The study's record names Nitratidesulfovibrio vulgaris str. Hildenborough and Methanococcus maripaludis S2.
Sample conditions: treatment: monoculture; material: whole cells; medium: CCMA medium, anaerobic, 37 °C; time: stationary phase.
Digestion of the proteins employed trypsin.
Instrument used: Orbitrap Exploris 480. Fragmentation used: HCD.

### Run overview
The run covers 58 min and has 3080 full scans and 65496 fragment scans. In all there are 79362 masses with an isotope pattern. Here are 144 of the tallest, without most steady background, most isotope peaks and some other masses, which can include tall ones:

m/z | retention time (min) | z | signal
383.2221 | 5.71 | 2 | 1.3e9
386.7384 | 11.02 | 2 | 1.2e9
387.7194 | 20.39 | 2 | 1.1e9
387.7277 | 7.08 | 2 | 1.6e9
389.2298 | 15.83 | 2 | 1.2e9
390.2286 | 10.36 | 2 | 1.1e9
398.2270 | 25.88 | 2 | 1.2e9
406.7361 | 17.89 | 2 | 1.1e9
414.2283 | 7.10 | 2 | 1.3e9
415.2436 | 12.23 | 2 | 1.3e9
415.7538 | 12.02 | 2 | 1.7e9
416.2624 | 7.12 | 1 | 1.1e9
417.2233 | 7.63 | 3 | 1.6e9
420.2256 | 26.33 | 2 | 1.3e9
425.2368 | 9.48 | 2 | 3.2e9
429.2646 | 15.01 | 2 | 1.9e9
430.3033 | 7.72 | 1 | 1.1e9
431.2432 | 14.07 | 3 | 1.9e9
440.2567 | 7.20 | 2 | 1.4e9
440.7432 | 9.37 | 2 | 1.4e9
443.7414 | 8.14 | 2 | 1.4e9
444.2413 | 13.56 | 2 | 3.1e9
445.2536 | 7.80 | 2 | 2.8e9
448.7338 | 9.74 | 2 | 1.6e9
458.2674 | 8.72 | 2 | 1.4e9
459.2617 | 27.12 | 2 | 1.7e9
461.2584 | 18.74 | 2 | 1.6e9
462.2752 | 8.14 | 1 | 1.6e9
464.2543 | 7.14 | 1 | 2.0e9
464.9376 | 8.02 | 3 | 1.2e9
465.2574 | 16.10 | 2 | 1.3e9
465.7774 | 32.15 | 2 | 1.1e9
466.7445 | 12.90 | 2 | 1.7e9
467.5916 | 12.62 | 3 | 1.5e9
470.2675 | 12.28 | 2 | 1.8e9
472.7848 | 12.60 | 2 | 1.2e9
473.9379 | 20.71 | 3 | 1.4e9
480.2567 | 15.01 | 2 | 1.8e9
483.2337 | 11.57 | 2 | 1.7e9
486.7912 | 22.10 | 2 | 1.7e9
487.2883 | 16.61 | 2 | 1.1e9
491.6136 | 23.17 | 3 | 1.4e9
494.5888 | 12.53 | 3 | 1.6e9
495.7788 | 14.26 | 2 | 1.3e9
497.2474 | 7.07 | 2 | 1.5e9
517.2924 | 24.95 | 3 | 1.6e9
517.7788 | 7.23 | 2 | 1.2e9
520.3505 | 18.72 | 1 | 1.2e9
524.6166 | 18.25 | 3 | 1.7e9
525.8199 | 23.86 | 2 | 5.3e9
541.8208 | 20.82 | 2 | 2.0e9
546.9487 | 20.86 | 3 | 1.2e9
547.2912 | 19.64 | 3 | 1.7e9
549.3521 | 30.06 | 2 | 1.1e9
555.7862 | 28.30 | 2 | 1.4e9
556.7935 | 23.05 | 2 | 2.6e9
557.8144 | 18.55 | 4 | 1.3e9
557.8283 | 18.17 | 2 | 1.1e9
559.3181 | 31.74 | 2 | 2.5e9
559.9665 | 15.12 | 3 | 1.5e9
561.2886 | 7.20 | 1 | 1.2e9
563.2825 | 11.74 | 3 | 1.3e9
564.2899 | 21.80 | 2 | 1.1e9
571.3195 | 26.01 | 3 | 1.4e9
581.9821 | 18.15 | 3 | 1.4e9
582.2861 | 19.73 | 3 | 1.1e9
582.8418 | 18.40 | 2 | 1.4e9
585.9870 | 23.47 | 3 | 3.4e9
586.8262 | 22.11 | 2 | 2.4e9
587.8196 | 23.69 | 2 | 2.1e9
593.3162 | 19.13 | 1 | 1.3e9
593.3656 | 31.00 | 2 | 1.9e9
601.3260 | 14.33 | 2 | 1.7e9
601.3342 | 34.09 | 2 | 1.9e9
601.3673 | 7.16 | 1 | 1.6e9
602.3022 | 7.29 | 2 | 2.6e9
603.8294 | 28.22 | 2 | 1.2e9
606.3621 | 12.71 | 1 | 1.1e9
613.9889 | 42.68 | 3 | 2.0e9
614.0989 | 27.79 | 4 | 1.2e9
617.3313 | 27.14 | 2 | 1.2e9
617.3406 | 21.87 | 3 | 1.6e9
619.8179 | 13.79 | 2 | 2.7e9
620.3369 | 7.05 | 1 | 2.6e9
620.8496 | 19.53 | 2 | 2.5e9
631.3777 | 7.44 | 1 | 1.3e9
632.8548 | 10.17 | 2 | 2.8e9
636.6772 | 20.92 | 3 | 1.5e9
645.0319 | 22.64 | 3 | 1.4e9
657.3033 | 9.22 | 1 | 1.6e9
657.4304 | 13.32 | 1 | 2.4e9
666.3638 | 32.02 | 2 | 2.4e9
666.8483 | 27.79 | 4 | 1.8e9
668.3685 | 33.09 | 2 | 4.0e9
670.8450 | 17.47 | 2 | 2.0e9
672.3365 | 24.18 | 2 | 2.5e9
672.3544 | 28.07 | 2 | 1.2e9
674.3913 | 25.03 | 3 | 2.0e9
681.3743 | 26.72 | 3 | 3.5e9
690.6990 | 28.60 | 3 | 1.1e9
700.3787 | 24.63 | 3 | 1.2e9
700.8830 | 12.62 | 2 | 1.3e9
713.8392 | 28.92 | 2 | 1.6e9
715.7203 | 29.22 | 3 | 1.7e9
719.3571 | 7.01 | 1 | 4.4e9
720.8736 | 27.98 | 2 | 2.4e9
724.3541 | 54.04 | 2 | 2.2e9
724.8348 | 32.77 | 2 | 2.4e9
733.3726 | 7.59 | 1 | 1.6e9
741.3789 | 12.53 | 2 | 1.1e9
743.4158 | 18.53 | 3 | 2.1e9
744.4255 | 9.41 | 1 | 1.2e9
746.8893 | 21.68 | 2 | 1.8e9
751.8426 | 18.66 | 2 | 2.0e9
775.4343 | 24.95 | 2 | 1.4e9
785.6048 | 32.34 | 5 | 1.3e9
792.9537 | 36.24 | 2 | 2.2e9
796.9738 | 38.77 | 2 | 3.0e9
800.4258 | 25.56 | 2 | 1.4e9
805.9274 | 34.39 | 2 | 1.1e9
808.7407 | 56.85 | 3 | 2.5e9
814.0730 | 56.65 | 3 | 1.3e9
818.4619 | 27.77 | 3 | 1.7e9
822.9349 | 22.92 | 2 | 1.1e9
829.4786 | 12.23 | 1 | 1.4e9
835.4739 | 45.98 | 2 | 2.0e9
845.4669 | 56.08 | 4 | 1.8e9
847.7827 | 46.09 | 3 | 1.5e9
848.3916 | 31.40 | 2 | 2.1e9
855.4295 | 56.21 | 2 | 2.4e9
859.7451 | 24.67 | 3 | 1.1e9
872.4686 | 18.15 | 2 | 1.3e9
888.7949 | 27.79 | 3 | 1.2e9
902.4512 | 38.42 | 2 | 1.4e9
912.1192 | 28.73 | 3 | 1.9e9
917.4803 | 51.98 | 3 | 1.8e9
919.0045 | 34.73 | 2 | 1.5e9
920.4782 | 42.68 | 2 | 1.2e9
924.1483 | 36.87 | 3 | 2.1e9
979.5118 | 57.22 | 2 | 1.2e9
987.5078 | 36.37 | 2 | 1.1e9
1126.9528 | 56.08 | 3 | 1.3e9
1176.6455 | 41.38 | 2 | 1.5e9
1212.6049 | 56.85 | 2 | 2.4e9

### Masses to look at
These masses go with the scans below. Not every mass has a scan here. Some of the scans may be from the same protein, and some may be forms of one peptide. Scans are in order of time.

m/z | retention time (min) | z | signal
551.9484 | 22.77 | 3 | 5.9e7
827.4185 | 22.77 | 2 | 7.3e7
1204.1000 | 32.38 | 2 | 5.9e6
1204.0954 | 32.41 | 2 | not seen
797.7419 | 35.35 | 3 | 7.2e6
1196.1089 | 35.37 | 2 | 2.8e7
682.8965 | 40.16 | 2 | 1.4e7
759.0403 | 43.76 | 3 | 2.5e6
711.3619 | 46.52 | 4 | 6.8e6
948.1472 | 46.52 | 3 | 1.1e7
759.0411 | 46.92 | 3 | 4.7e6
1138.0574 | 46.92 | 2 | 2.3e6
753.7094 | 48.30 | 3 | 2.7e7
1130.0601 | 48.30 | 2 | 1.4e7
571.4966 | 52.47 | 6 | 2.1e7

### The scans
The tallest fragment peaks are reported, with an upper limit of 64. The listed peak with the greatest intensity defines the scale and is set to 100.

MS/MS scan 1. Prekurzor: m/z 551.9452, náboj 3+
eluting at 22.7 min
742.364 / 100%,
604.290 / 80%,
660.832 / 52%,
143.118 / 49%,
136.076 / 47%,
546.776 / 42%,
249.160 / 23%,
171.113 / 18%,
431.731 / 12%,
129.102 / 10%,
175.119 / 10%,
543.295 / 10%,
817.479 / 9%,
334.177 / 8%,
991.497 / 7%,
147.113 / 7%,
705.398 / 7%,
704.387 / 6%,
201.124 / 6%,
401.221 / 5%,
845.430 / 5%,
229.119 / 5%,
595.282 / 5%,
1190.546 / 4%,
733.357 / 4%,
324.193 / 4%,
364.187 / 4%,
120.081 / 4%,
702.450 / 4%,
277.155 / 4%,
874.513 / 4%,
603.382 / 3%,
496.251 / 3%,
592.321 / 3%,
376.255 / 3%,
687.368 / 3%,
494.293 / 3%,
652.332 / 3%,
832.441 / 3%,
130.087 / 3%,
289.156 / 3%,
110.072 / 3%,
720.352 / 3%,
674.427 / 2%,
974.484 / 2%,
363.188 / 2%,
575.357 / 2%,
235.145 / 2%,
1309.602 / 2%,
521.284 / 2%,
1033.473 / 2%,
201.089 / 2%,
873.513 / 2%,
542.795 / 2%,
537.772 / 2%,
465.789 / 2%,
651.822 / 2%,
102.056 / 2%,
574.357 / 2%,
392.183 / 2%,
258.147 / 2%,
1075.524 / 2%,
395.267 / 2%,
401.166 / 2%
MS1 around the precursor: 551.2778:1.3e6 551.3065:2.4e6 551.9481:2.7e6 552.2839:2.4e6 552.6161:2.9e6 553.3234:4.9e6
Suggested sequence: AVYIDTEGTFRPER
Confidence: 99%
Peaks accounted for:
y12++: 742.364
y10++: 604.290
y11++: 660.832
a2: 143.118
immonium Y: 136.076
y9++: 546.776
int. YI-CO: 249.160
b2: 171.113
y7++: 431.731
y1: 175.119
b3: 334.177
y8: 991.497
y5: 704.387
int. ID-CO: 201.124
y7-NH3: 845.430
int. ID: 229.119
y10-H2O++: 595.282
y10-NH3: 1190.546
y12-H2O++: 733.357
immonium F: 120.081
int. YI: 277.155
y8++: 496.251
y9-H2O++: 537.772
y11-H2O++: 651.822
immonium E: 102.056
int. YID: 392.183
y9-NH3: 1075.524

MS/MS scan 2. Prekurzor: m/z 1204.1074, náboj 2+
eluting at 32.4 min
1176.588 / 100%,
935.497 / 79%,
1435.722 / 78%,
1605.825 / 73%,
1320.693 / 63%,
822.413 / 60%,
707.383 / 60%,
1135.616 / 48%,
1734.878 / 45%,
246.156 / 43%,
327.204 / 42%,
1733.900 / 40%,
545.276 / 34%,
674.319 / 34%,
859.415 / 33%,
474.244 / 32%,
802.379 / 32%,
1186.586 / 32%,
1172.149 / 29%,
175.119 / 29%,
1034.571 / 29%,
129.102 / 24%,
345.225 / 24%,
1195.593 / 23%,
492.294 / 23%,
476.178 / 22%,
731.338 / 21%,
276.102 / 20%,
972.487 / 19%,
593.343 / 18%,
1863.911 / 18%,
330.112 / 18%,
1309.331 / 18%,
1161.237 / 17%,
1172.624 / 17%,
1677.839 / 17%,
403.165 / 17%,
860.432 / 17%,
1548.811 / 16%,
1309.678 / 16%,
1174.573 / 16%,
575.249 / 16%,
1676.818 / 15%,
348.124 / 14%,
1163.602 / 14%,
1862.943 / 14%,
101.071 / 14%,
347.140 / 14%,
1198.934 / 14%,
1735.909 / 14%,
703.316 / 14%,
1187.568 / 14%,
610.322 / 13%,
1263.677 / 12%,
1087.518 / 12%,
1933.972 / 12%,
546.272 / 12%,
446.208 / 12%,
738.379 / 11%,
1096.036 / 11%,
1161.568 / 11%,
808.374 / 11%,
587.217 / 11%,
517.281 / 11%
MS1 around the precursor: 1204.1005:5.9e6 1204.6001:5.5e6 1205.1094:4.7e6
Suggested sequence: VVQM(ox)AEGAGIDGQTVLDNTFVAR
Confidence: 99%
Peaks accounted for:
y8: 935.497
y13: 1435.722
y15: 1605.825
y12: 1320.693
y7: 822.413
y6: 707.383
y10: 1135.616
y2: 246.156
b3: 327.204
y17: 1733.900
b5: 545.276
b6: 674.319
b4: 474.244
b8: 802.379
y1: 175.119
y9: 1034.571
y3: 345.225
precursor-NH3++: 1195.593
y4: 492.294
b7: 731.338
int. QM(ox): 276.102
b10: 972.487
y5: 593.343
int. M(ox)AE-H2O: 330.112
y14: 1548.811
int. M(ox)AE: 348.124
y18: 1862.943
immonium Q: 101.071
int. QM(ox)A: 347.140
b6-CH4SO: 610.322
y11: 1263.677
b11: 1087.518
y19: 1933.972
int. VQM(ox)A: 446.208
b8-CH4SO: 738.379
y21-H2O++: 1096.036
a5: 517.281

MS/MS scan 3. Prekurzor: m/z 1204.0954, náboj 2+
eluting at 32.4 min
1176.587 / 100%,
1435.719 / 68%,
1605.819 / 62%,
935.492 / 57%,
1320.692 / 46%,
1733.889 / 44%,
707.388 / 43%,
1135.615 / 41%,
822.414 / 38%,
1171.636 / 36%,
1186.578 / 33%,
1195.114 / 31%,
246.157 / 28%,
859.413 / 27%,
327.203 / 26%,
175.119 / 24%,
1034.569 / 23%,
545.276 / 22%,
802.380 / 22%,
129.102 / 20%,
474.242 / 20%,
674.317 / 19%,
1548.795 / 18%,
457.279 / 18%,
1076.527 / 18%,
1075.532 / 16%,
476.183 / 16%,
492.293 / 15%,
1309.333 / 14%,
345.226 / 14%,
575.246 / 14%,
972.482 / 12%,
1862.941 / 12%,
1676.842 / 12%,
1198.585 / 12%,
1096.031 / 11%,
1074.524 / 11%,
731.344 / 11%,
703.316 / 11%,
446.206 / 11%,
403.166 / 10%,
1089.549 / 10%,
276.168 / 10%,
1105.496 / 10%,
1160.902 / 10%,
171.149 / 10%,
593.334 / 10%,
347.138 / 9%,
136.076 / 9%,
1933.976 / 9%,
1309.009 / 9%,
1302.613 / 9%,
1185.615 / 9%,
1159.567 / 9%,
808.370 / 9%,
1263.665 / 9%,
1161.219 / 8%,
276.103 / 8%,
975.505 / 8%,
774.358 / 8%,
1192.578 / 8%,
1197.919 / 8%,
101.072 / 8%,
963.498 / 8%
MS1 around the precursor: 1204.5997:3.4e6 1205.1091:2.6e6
Same precursor as scan 2 and at about the same time. The peaks in common include scan 2's y11, y12, y13, y14, y15, y17, y18 and y19.
Suggested sequence: VVQM(ox)AEGAGIDGQTVLDNTFVAR
Confidence: 90%
Peaks accounted for:
y13: 1435.719
y15: 1605.819
y8: 935.492
y12: 1320.692
y17: 1733.889
y6: 707.388
y10: 1135.615
y7: 822.414
precursor-H2O++: 1195.114
y2: 246.157
b9: 859.413
b3: 327.203
y1: 175.119
y9: 1034.569
b5: 545.276
b8: 802.380
b4: 474.242
b6: 674.317
y14: 1548.795
int. QM(ox)AE: 476.183
y4: 492.293
y3: 345.226
b10: 972.482
y18: 1862.941
y16: 1676.842
y21-H2O++: 1096.031
b7: 731.344
int. VQM(ox)A: 446.206
a2: 171.149
y5: 593.334
int. QM(ox)A: 347.138
y19: 1933.976
y11: 1263.665
int. QM(ox): 276.103
immonium Q: 101.072

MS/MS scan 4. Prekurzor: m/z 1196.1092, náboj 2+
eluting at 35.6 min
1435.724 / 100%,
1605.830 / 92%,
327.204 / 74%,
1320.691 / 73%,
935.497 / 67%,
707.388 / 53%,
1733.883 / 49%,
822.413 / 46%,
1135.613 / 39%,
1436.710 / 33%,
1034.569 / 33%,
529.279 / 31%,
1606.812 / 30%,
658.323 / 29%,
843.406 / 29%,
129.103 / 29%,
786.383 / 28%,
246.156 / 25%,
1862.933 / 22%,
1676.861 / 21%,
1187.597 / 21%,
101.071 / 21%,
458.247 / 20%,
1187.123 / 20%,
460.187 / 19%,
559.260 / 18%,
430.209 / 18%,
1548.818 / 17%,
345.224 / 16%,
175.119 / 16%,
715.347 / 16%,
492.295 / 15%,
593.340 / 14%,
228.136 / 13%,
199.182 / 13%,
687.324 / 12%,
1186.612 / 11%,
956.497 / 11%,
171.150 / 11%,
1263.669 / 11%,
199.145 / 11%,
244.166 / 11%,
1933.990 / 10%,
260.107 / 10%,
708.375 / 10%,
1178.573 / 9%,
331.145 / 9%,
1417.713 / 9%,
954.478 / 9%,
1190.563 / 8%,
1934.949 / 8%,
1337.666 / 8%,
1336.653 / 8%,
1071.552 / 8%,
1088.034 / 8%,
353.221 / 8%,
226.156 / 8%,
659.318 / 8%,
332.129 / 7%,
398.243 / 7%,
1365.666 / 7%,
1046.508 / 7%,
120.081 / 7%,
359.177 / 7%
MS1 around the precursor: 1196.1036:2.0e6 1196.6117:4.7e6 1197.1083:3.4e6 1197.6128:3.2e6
Compared with scan 3, the neutral mass is about 15.97 Da lighter. The peaks in common include that scan's y12, y13, y14, y15, y16, y17, y18 and y19. Shifted by that mass: that scan's b10 to 956.497.
Suggested sequence: VVQMAEGAGIDGQTVLDNTFVAR
Confidence: 99%
Peaks accounted for:
y13: 1435.724
y15: 1605.830
b3: 327.204
y12: 1320.691
y8: 935.497
y6: 707.388
y17: 1733.883
y7: 822.413
y10: 1135.613
y9: 1034.569
b5: 529.279
b6: 658.323
b9: 843.406
b8: 786.383
y2: 246.156
y18: 1862.933
y16: 1676.861
precursor-NH3++: 1187.597
immonium Q: 101.071
b4: 458.247
int. QMAE: 460.187
y14: 1548.818
y3: 345.224
y1: 175.119
b7: 715.347
y4: 492.295
y5: 593.340
int. VQ: 228.136
b10: 956.497
a2: 171.150
y11: 1263.669
b2: 199.145
y19: 1933.990
int. QM: 260.107
int. QMA: 331.145
y13-H2O: 1417.713
y21-H2O++: 1088.034
int. MAE: 332.129
immonium F: 120.081
int. VQM: 359.177

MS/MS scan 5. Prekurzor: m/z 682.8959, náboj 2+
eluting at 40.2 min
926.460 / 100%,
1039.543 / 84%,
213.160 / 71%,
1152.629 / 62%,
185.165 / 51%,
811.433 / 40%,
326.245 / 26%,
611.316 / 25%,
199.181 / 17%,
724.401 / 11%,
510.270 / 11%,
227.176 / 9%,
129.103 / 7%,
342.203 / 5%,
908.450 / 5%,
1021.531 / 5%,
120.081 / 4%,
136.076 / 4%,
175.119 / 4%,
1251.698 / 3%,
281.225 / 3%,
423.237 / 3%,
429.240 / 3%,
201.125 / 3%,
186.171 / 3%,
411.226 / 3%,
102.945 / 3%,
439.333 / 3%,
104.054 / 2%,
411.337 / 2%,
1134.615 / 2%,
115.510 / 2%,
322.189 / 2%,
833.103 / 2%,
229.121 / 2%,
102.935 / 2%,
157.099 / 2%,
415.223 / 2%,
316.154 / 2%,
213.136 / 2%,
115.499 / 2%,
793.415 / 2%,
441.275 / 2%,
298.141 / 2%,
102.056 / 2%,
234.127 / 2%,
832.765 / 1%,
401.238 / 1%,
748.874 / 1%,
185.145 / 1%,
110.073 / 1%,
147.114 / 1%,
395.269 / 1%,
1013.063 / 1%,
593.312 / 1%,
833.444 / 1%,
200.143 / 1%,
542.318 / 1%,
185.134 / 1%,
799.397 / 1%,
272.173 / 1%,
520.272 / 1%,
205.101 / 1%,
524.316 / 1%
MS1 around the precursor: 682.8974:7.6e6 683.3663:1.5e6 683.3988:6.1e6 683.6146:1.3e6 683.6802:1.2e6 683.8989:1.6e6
Suggested sequence: LVIIDSLTSTFR
Confidence: 99%
Peaks accounted for:
y8: 926.460
y9: 1039.543
b2: 213.160
y10: 1152.629
a2: 185.165
y7: 811.433
b3: 326.245
y5: 611.316
int. II-CO: 199.181
y6: 724.401
y4: 510.270
int. II: 227.176
int. IID: 342.203
y8-H2O: 908.450
y9-H2O: 1021.531
immonium F: 120.081
y1: 175.119
y11: 1251.698
y3: 423.237
int. SL: 201.125
a2 iso1: 186.171
b4: 439.333
a4: 411.337
y10-H2O: 1134.615
y2: 322.189
y7-H2O: 793.415
int. VIID: 441.275
y9++: 520.272

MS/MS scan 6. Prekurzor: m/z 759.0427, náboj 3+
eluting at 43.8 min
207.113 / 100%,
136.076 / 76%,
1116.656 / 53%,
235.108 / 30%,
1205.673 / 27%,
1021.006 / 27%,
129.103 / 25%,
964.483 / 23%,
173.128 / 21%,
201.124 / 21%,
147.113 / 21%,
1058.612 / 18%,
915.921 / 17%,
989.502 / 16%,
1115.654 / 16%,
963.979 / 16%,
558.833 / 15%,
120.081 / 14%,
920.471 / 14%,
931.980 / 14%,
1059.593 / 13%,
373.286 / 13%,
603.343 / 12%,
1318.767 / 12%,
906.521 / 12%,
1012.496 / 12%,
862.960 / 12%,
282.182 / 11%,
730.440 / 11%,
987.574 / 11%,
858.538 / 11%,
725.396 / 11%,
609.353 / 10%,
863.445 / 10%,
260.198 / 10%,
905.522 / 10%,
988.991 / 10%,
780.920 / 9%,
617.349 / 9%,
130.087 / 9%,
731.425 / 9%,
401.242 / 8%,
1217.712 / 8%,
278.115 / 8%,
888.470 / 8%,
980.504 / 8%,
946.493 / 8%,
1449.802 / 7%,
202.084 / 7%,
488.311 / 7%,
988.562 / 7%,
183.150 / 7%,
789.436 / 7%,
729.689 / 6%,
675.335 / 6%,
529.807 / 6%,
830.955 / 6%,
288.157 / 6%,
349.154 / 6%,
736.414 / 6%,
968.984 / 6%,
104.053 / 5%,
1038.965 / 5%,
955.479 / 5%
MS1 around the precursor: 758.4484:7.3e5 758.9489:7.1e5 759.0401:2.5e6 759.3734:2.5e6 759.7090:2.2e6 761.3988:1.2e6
Suggested sequence: AYNSDM(ox)QMLFAEKIEDLIK
Confidence: 98%
Peaks accounted for:
a2: 207.113
immonium Y: 136.076
b2: 235.108
y10: 1205.673
y17++: 1021.006
y1-H2O: 129.103
y16++ iso1: 964.483
y1: 147.113
y9: 1058.612
y16++: 963.979
immonium F: 120.081
y15++: 920.471
y16-CH4SO++: 931.980
y3: 373.286
y10++: 603.343
y11: 1318.767
y17-NH3++: 1012.496
y14++: 862.960
y6: 730.440
y8: 987.574
y7: 858.538
y12++: 725.396
y2: 260.198
y13-NH3++: 780.920
y5: 617.349
y1-NH3: 130.087
int. YN: 278.115
y15-CH4SO++: 888.470
y12: 1449.802
int. NS: 202.084
y4: 488.311
y13++: 789.436
y9++: 529.807
y14-CH4SO++: 830.955
b3: 349.154
immonium M: 104.053
y16-NH3++: 955.479

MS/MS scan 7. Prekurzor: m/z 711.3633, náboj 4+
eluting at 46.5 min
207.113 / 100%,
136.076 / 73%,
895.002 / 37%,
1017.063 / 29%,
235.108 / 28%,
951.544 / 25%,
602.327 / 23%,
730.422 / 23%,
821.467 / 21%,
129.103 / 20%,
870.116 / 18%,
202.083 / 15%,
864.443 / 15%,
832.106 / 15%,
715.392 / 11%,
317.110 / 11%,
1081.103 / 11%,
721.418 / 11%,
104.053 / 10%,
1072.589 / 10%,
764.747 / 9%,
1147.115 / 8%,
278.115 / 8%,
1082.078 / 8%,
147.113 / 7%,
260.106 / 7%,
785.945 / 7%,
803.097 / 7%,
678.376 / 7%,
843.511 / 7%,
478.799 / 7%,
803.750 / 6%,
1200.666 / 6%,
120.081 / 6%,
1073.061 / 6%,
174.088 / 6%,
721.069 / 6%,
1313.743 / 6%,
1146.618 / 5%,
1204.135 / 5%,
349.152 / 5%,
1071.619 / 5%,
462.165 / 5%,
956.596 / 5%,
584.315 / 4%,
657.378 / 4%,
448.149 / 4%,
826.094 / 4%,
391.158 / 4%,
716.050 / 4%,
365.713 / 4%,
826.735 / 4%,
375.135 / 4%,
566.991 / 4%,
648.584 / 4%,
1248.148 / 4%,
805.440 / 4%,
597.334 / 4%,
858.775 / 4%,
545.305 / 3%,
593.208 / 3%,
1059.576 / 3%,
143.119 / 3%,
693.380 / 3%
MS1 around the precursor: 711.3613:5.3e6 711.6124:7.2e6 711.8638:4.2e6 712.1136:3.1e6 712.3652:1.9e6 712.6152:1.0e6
Against scan 6, the neutral mass is about 567.32 Da heavier. Recurring here: that scan's b2, b3 and y1. Shifted by that mass, divided by the ion's charge: scan 6's y14++ to 1146.618 (y20++ here), y15++ to 1204.135 (y21++ here).
Suggested sequence: AYNSDMQMLFAEKIEDLIKGGNNIK
Confidence: 99%
Peaks accounted for:
a2: 207.113
immonium Y: 136.076
y16++: 895.002
y18++: 1017.063
b2: 235.108
y17++: 951.544
y6: 602.327
y7: 730.422
y15++: 821.467
y1-H2O: 129.103
y23+++: 870.116
int. NS: 202.083
y22+++: 832.106
int. NSD: 317.110
y19++: 1081.103
y13++: 721.418
immonium M: 104.053
y19-NH3++: 1072.589
y20+++: 764.747
y20++ iso1: 1147.115
int. YN: 278.115
y1: 147.113
int. MQ: 260.106
y14++: 785.945
y21+++: 803.097
y18+++: 678.376
y8: 843.511
y9++: 478.799
y11: 1200.666
immonium F: 120.081
int. NS-CO: 174.088
y19+++: 721.069
y12: 1313.743
y20++: 1146.618
y21++: 1204.135
b3: 349.152
y10: 1071.619
int. SDMQ: 462.165
y9: 956.596
y12++: 657.378
int. NSDM: 448.149
y7++: 365.713
int. DMQ: 375.135
y5: 545.305

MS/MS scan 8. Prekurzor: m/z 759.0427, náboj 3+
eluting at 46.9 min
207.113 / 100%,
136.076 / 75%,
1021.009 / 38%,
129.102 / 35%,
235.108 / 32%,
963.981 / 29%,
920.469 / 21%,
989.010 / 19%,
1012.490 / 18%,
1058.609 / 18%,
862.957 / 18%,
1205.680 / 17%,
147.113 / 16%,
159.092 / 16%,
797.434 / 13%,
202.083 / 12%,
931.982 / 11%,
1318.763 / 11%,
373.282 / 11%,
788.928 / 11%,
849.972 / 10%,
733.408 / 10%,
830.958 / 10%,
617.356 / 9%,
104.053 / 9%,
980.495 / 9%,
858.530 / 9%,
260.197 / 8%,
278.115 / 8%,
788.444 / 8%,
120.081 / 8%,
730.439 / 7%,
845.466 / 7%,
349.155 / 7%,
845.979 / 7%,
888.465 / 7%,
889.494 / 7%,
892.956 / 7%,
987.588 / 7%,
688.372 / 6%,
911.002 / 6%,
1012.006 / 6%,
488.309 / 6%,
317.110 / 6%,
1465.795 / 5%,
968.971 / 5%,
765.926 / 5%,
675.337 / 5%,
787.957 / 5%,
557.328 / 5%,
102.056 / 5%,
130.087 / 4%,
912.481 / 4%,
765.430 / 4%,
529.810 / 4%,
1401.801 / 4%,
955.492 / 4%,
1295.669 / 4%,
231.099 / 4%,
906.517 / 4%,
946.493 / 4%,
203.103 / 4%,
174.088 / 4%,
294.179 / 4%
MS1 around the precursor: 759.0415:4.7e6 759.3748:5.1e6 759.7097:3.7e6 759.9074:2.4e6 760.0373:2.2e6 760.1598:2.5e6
Same precursor as scan 6, but 3 min later. A modification may sit on another residue here, which would move the fragments between the two sites. The peaks in common include scan 6's y9, y9++, y10, y11, y14++, y15++, y16++ and y17++.
Suggested sequence: AYNSDMQM(ox)LFAEKIEDLIK
Confidence: 99%
Peaks accounted for:
a2: 207.113
immonium Y: 136.076
y17++: 1021.009
y1-H2O: 129.102
b2: 235.108
y16++: 963.981
y15++: 920.469
y17-CH4SO++: 989.010
y17-NH3++: 1012.490
y9: 1058.609
y14++: 862.957
y10: 1205.680
y1: 147.113
y13++: 797.434
int. NS: 202.083
y16-CH4SO++: 931.982
y11: 1318.763
y3: 373.282
y13-NH3++: 788.928
y12++: 733.408
y14-CH4SO++: 830.958
y5: 617.356
immonium M: 104.053
y7: 858.530
y2: 260.197
int. YN: 278.115
immonium F: 120.081
y6: 730.439
b3: 349.155
y15-CH4SO++: 888.465
y8: 987.588
y17-H2O++: 1012.006
y4: 488.309
int. NSD: 317.110
y12: 1465.795
y13-CH4SO++ iso1: 765.926
immonium E: 102.056
y1-NH3: 130.087
y13-CH4SO++: 765.430
y9++: 529.810
y12-CH4SO: 1401.801
int. NS-CO: 174.088

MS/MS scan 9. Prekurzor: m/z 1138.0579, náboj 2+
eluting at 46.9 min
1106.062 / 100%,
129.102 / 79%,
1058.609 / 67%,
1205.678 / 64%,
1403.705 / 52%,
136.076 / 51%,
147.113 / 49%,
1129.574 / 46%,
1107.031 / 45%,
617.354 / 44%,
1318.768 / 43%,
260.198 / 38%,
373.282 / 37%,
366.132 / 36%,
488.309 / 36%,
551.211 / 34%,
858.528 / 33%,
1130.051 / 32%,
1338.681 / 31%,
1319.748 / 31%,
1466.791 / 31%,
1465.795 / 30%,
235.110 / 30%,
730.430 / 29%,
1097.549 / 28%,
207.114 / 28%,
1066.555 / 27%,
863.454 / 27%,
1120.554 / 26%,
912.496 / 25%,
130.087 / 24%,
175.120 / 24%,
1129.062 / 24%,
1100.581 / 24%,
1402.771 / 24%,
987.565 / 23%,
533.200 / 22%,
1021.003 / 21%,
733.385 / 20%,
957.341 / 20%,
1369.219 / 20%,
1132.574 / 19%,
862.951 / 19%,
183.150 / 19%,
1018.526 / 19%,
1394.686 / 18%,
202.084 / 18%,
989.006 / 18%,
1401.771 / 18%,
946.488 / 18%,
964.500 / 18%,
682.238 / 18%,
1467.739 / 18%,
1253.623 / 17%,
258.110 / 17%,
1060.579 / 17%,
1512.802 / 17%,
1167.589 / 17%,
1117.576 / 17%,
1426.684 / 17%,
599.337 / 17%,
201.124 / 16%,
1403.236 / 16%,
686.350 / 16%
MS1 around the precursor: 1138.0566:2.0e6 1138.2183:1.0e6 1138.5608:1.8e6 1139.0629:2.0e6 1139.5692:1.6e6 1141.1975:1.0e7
Same neutral mass as scan 6, at another charge, but 3 min later. A modification may sit on another residue here, which would move the fragments between the two sites. Recurring here: that scan's y6, y7, y8, y9, y10, y11, y14++ and y17++.
Suggested sequence: AYNSDMQM(ox)LFAEKIEDLIK
Confidence: 95%
Peaks accounted for:
precursor-CH4SO++: 1106.062
y1-H2O: 129.102
y9: 1058.609
y10: 1205.678
immonium Y: 136.076
y1: 147.113
y5: 617.354
y11: 1318.768
y2: 260.198
y3: 373.282
y4: 488.309
b5: 551.211
y7: 858.528
y12 iso1: 1466.791
y12: 1465.795
b2: 235.110
y6: 730.430
a2: 207.114
y14++ iso1: 863.454
y1-NH3: 130.087
precursor-H2O++: 1129.062
y8: 987.565
b5-H2O: 533.200
y17++: 1021.003
b8: 957.341
y14++: 862.951
int. NS: 202.084
y17-CH4SO++: 989.006
b6: 682.238
y5-H2O: 599.337

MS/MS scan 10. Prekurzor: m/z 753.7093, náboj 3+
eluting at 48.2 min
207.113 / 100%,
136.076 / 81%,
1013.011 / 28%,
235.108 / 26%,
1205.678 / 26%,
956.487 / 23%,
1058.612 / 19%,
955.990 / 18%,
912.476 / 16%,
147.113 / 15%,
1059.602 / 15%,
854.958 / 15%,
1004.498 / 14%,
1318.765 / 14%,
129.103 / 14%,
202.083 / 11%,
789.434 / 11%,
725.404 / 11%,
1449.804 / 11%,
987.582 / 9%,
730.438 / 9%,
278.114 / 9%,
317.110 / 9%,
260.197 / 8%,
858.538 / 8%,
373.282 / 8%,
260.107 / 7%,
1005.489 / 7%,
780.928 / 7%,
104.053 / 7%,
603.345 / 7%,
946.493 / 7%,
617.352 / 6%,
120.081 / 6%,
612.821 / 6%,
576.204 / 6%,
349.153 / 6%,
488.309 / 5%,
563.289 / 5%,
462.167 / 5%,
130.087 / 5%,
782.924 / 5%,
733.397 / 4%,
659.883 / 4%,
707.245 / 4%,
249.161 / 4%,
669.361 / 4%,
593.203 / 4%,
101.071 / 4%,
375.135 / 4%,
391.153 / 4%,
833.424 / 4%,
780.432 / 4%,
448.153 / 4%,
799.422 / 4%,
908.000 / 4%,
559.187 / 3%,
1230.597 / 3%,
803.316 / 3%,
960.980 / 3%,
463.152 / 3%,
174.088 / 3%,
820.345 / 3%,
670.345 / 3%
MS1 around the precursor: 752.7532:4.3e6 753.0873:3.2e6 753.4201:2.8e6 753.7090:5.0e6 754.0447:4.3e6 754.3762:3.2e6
Relative to scan 9, this peptide measures about 16.00 Da lighter. Shared peaks include that scan's y4, y5, y6, y7, y8, y9, y10 and y11. Moved by the same mass, divided by the ion's charge: scan 9's y12 to 1449.804, y14++ to 854.958, y17++ to 1013.011.
Suggested sequence: AYNSDMQMLFAEKIEDLIK
Confidence: 99%
Peaks accounted for:
a2: 207.113
immonium Y: 136.076
y17++: 1013.011
b2: 235.108
y10: 1205.678
y16++ iso1: 956.487
y9: 1058.612
y16++: 955.990
y15++: 912.476
y1: 147.113
y14++: 854.958
y17-NH3++: 1004.498
y11: 1318.765
y1-H2O: 129.103
int. NS: 202.083
y13++: 789.434
y12++: 725.404
y12: 1449.804
y8: 987.582
y6: 730.438
int. YN: 278.114
int. NSD: 317.110
y2: 260.197
y7: 858.538
y3: 373.282
int. MQ: 260.107
y13-NH3++: 780.928
immonium M: 104.053
y10++: 603.345
y5: 617.352
immonium F: 120.081
b3: 349.153
y4: 488.309
int. SDMQ: 462.167
y1-NH3: 130.087
y11++: 659.883
immonium Q: 101.071
int. DMQ: 375.135
y13-H2O++: 780.432
int. NSDM: 448.153
int. NS-CO: 174.088

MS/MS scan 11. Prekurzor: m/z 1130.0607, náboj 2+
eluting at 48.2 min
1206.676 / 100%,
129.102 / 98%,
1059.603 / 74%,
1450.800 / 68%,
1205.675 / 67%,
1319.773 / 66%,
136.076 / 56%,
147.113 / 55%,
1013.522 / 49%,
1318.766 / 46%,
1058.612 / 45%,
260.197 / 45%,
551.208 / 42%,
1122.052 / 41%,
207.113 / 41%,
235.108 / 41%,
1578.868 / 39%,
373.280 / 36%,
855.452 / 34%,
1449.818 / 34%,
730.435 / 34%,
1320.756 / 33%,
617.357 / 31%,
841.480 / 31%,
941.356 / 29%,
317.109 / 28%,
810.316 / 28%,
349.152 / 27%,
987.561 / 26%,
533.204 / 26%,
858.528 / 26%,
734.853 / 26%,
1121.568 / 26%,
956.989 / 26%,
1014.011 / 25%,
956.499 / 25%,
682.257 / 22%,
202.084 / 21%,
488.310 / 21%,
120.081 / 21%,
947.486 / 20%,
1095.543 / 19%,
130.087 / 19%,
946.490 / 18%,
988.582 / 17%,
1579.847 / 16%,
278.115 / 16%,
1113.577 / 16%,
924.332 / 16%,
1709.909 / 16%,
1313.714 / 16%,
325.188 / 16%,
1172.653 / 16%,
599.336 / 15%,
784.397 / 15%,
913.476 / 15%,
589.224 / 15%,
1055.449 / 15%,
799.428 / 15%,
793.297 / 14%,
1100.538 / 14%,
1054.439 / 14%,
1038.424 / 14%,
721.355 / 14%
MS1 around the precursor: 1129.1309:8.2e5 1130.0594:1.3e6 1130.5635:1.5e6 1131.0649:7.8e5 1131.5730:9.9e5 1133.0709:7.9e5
The same neutral mass as scan 10, at another charge and at about the same time. The peaks in common include that scan's y5, y6, y7, y8, y9, y10, y11 and y12.
Suggested sequence: AYNSDMQMLFAEKIEDLIK
Confidence: 99%
Peaks accounted for:
y10 iso1: 1206.676
y1-H2O: 129.102
y10: 1205.675
y11 iso1: 1319.773
immonium Y: 136.076
y1: 147.113
y11: 1318.766
y9: 1058.612
y2: 260.197
b5: 551.208
a2: 207.113
b2: 235.108
y3: 373.280
y12: 1449.818
y6: 730.435
y5: 617.357
b8: 941.356
int. NSD: 317.109
b7: 810.316
b3: 349.152
y8: 987.561
b5-H2O: 533.204
y7: 858.528
b6: 682.257
int. NS: 202.084
y4: 488.310
immonium F: 120.081
y16-NH3++: 947.486
y1-NH3: 130.087
int. YN: 278.115
b8-NH3: 924.332
y5-H2O: 599.336
b9 iso1: 1055.449
b7-NH3: 793.297
b9: 1054.439

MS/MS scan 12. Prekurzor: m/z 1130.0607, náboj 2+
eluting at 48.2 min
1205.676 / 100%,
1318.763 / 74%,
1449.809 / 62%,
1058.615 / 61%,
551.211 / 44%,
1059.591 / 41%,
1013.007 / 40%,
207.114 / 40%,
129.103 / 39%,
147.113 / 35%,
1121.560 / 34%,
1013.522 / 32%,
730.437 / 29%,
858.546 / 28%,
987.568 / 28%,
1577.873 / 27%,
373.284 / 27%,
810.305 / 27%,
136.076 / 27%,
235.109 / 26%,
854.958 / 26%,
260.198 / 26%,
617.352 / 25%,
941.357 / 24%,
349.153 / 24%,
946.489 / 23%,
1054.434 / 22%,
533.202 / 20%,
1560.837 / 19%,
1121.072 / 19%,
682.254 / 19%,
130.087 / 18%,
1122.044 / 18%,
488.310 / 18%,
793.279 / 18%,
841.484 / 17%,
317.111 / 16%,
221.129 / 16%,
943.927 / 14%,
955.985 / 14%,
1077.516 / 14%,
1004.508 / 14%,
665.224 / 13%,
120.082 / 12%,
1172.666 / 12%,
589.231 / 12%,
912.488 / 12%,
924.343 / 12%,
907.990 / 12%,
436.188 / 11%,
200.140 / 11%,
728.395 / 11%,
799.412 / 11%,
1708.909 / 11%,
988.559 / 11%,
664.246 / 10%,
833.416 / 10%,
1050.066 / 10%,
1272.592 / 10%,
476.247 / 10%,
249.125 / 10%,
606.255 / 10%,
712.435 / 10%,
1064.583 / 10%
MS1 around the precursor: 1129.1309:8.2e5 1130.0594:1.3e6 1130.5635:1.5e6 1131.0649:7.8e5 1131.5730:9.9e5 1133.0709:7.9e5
Same precursor as scan 11 and at about the same time. Shared peaks include scan 11's y5, y6, y7, y8, y9, y10, y11 and y12.
Suggested sequence: AYNSDMQMLFAEKIEDLIK
Confidence: 99%
Peaks accounted for:
y10: 1205.676
y11: 1318.763
y12: 1449.809
y9: 1058.615
b5: 551.211
y17++: 1013.007
a2: 207.114
y1-H2O: 129.103
y1: 147.113
precursor-NH3++: 1121.560
y6: 730.437
y7: 858.546
y8: 987.568
y13: 1577.873
y3: 373.284
b7: 810.305
immonium Y: 136.076
b2: 235.109
y14++: 854.958
y2: 260.198
y5: 617.352
b8: 941.357
b3: 349.153
b9: 1054.434
b5-H2O: 533.202
y13-NH3: 1560.837
precursor-H2O++: 1121.072
b6: 682.254
y1-NH3: 130.087
y4: 488.310
b7-NH3: 793.279
int. NSD: 317.111
b16++: 943.927
y16++: 955.985
y17-NH3++: 1004.508
b6-NH3: 665.224
immonium F: 120.082
b4: 436.188
y14: 1708.909
b6-H2O: 664.246
y6-H2O: 712.435

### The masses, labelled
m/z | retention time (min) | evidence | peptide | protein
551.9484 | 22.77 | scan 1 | AVYIDTEGTFRPER | radA
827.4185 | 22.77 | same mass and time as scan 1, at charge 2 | AVYIDTEGTFRPER | radA
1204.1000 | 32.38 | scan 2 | VVQM(ox)AEGAGIDGQTVLDNTFVAR | radA
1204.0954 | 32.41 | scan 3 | VVQM(ox)AEGAGIDGQTVLDNTFVAR | radA
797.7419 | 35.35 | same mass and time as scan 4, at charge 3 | VVQMAEGAGIDGQTVLDNTFVAR | radA
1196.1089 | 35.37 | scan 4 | VVQMAEGAGIDGQTVLDNTFVAR | radA
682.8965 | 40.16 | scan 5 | LVIIDSLTSTFR | radA
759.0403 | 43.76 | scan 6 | AYNSDM(ox)QMLFAEKIEDLIK | radA
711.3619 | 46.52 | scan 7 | AYNSDMQMLFAEKIEDLIKGGNNIK | radA
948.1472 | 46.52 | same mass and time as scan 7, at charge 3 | AYNSDMQMLFAEKIEDLIKGGNNIK | radA
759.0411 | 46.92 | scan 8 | AYNSDMQM(ox)LFAEKIEDLIK | radA
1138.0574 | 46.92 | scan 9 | AYNSDMQM(ox)LFAEKIEDLIK | radA
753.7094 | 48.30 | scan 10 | AYNSDMQMLFAEKIEDLIK | radA
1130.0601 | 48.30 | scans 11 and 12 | AYNSDMQMLFAEKIEDLIK | radA
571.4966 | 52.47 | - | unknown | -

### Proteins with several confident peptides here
- Scans 1, 2, 3, 4, 5, 6, 7, 8, 9, 10, 11 and 12: 5 peptides of DNA repair and recombination protein RadA (radA, P0CW59). These scans cover residues 145-218 of its 322 residues.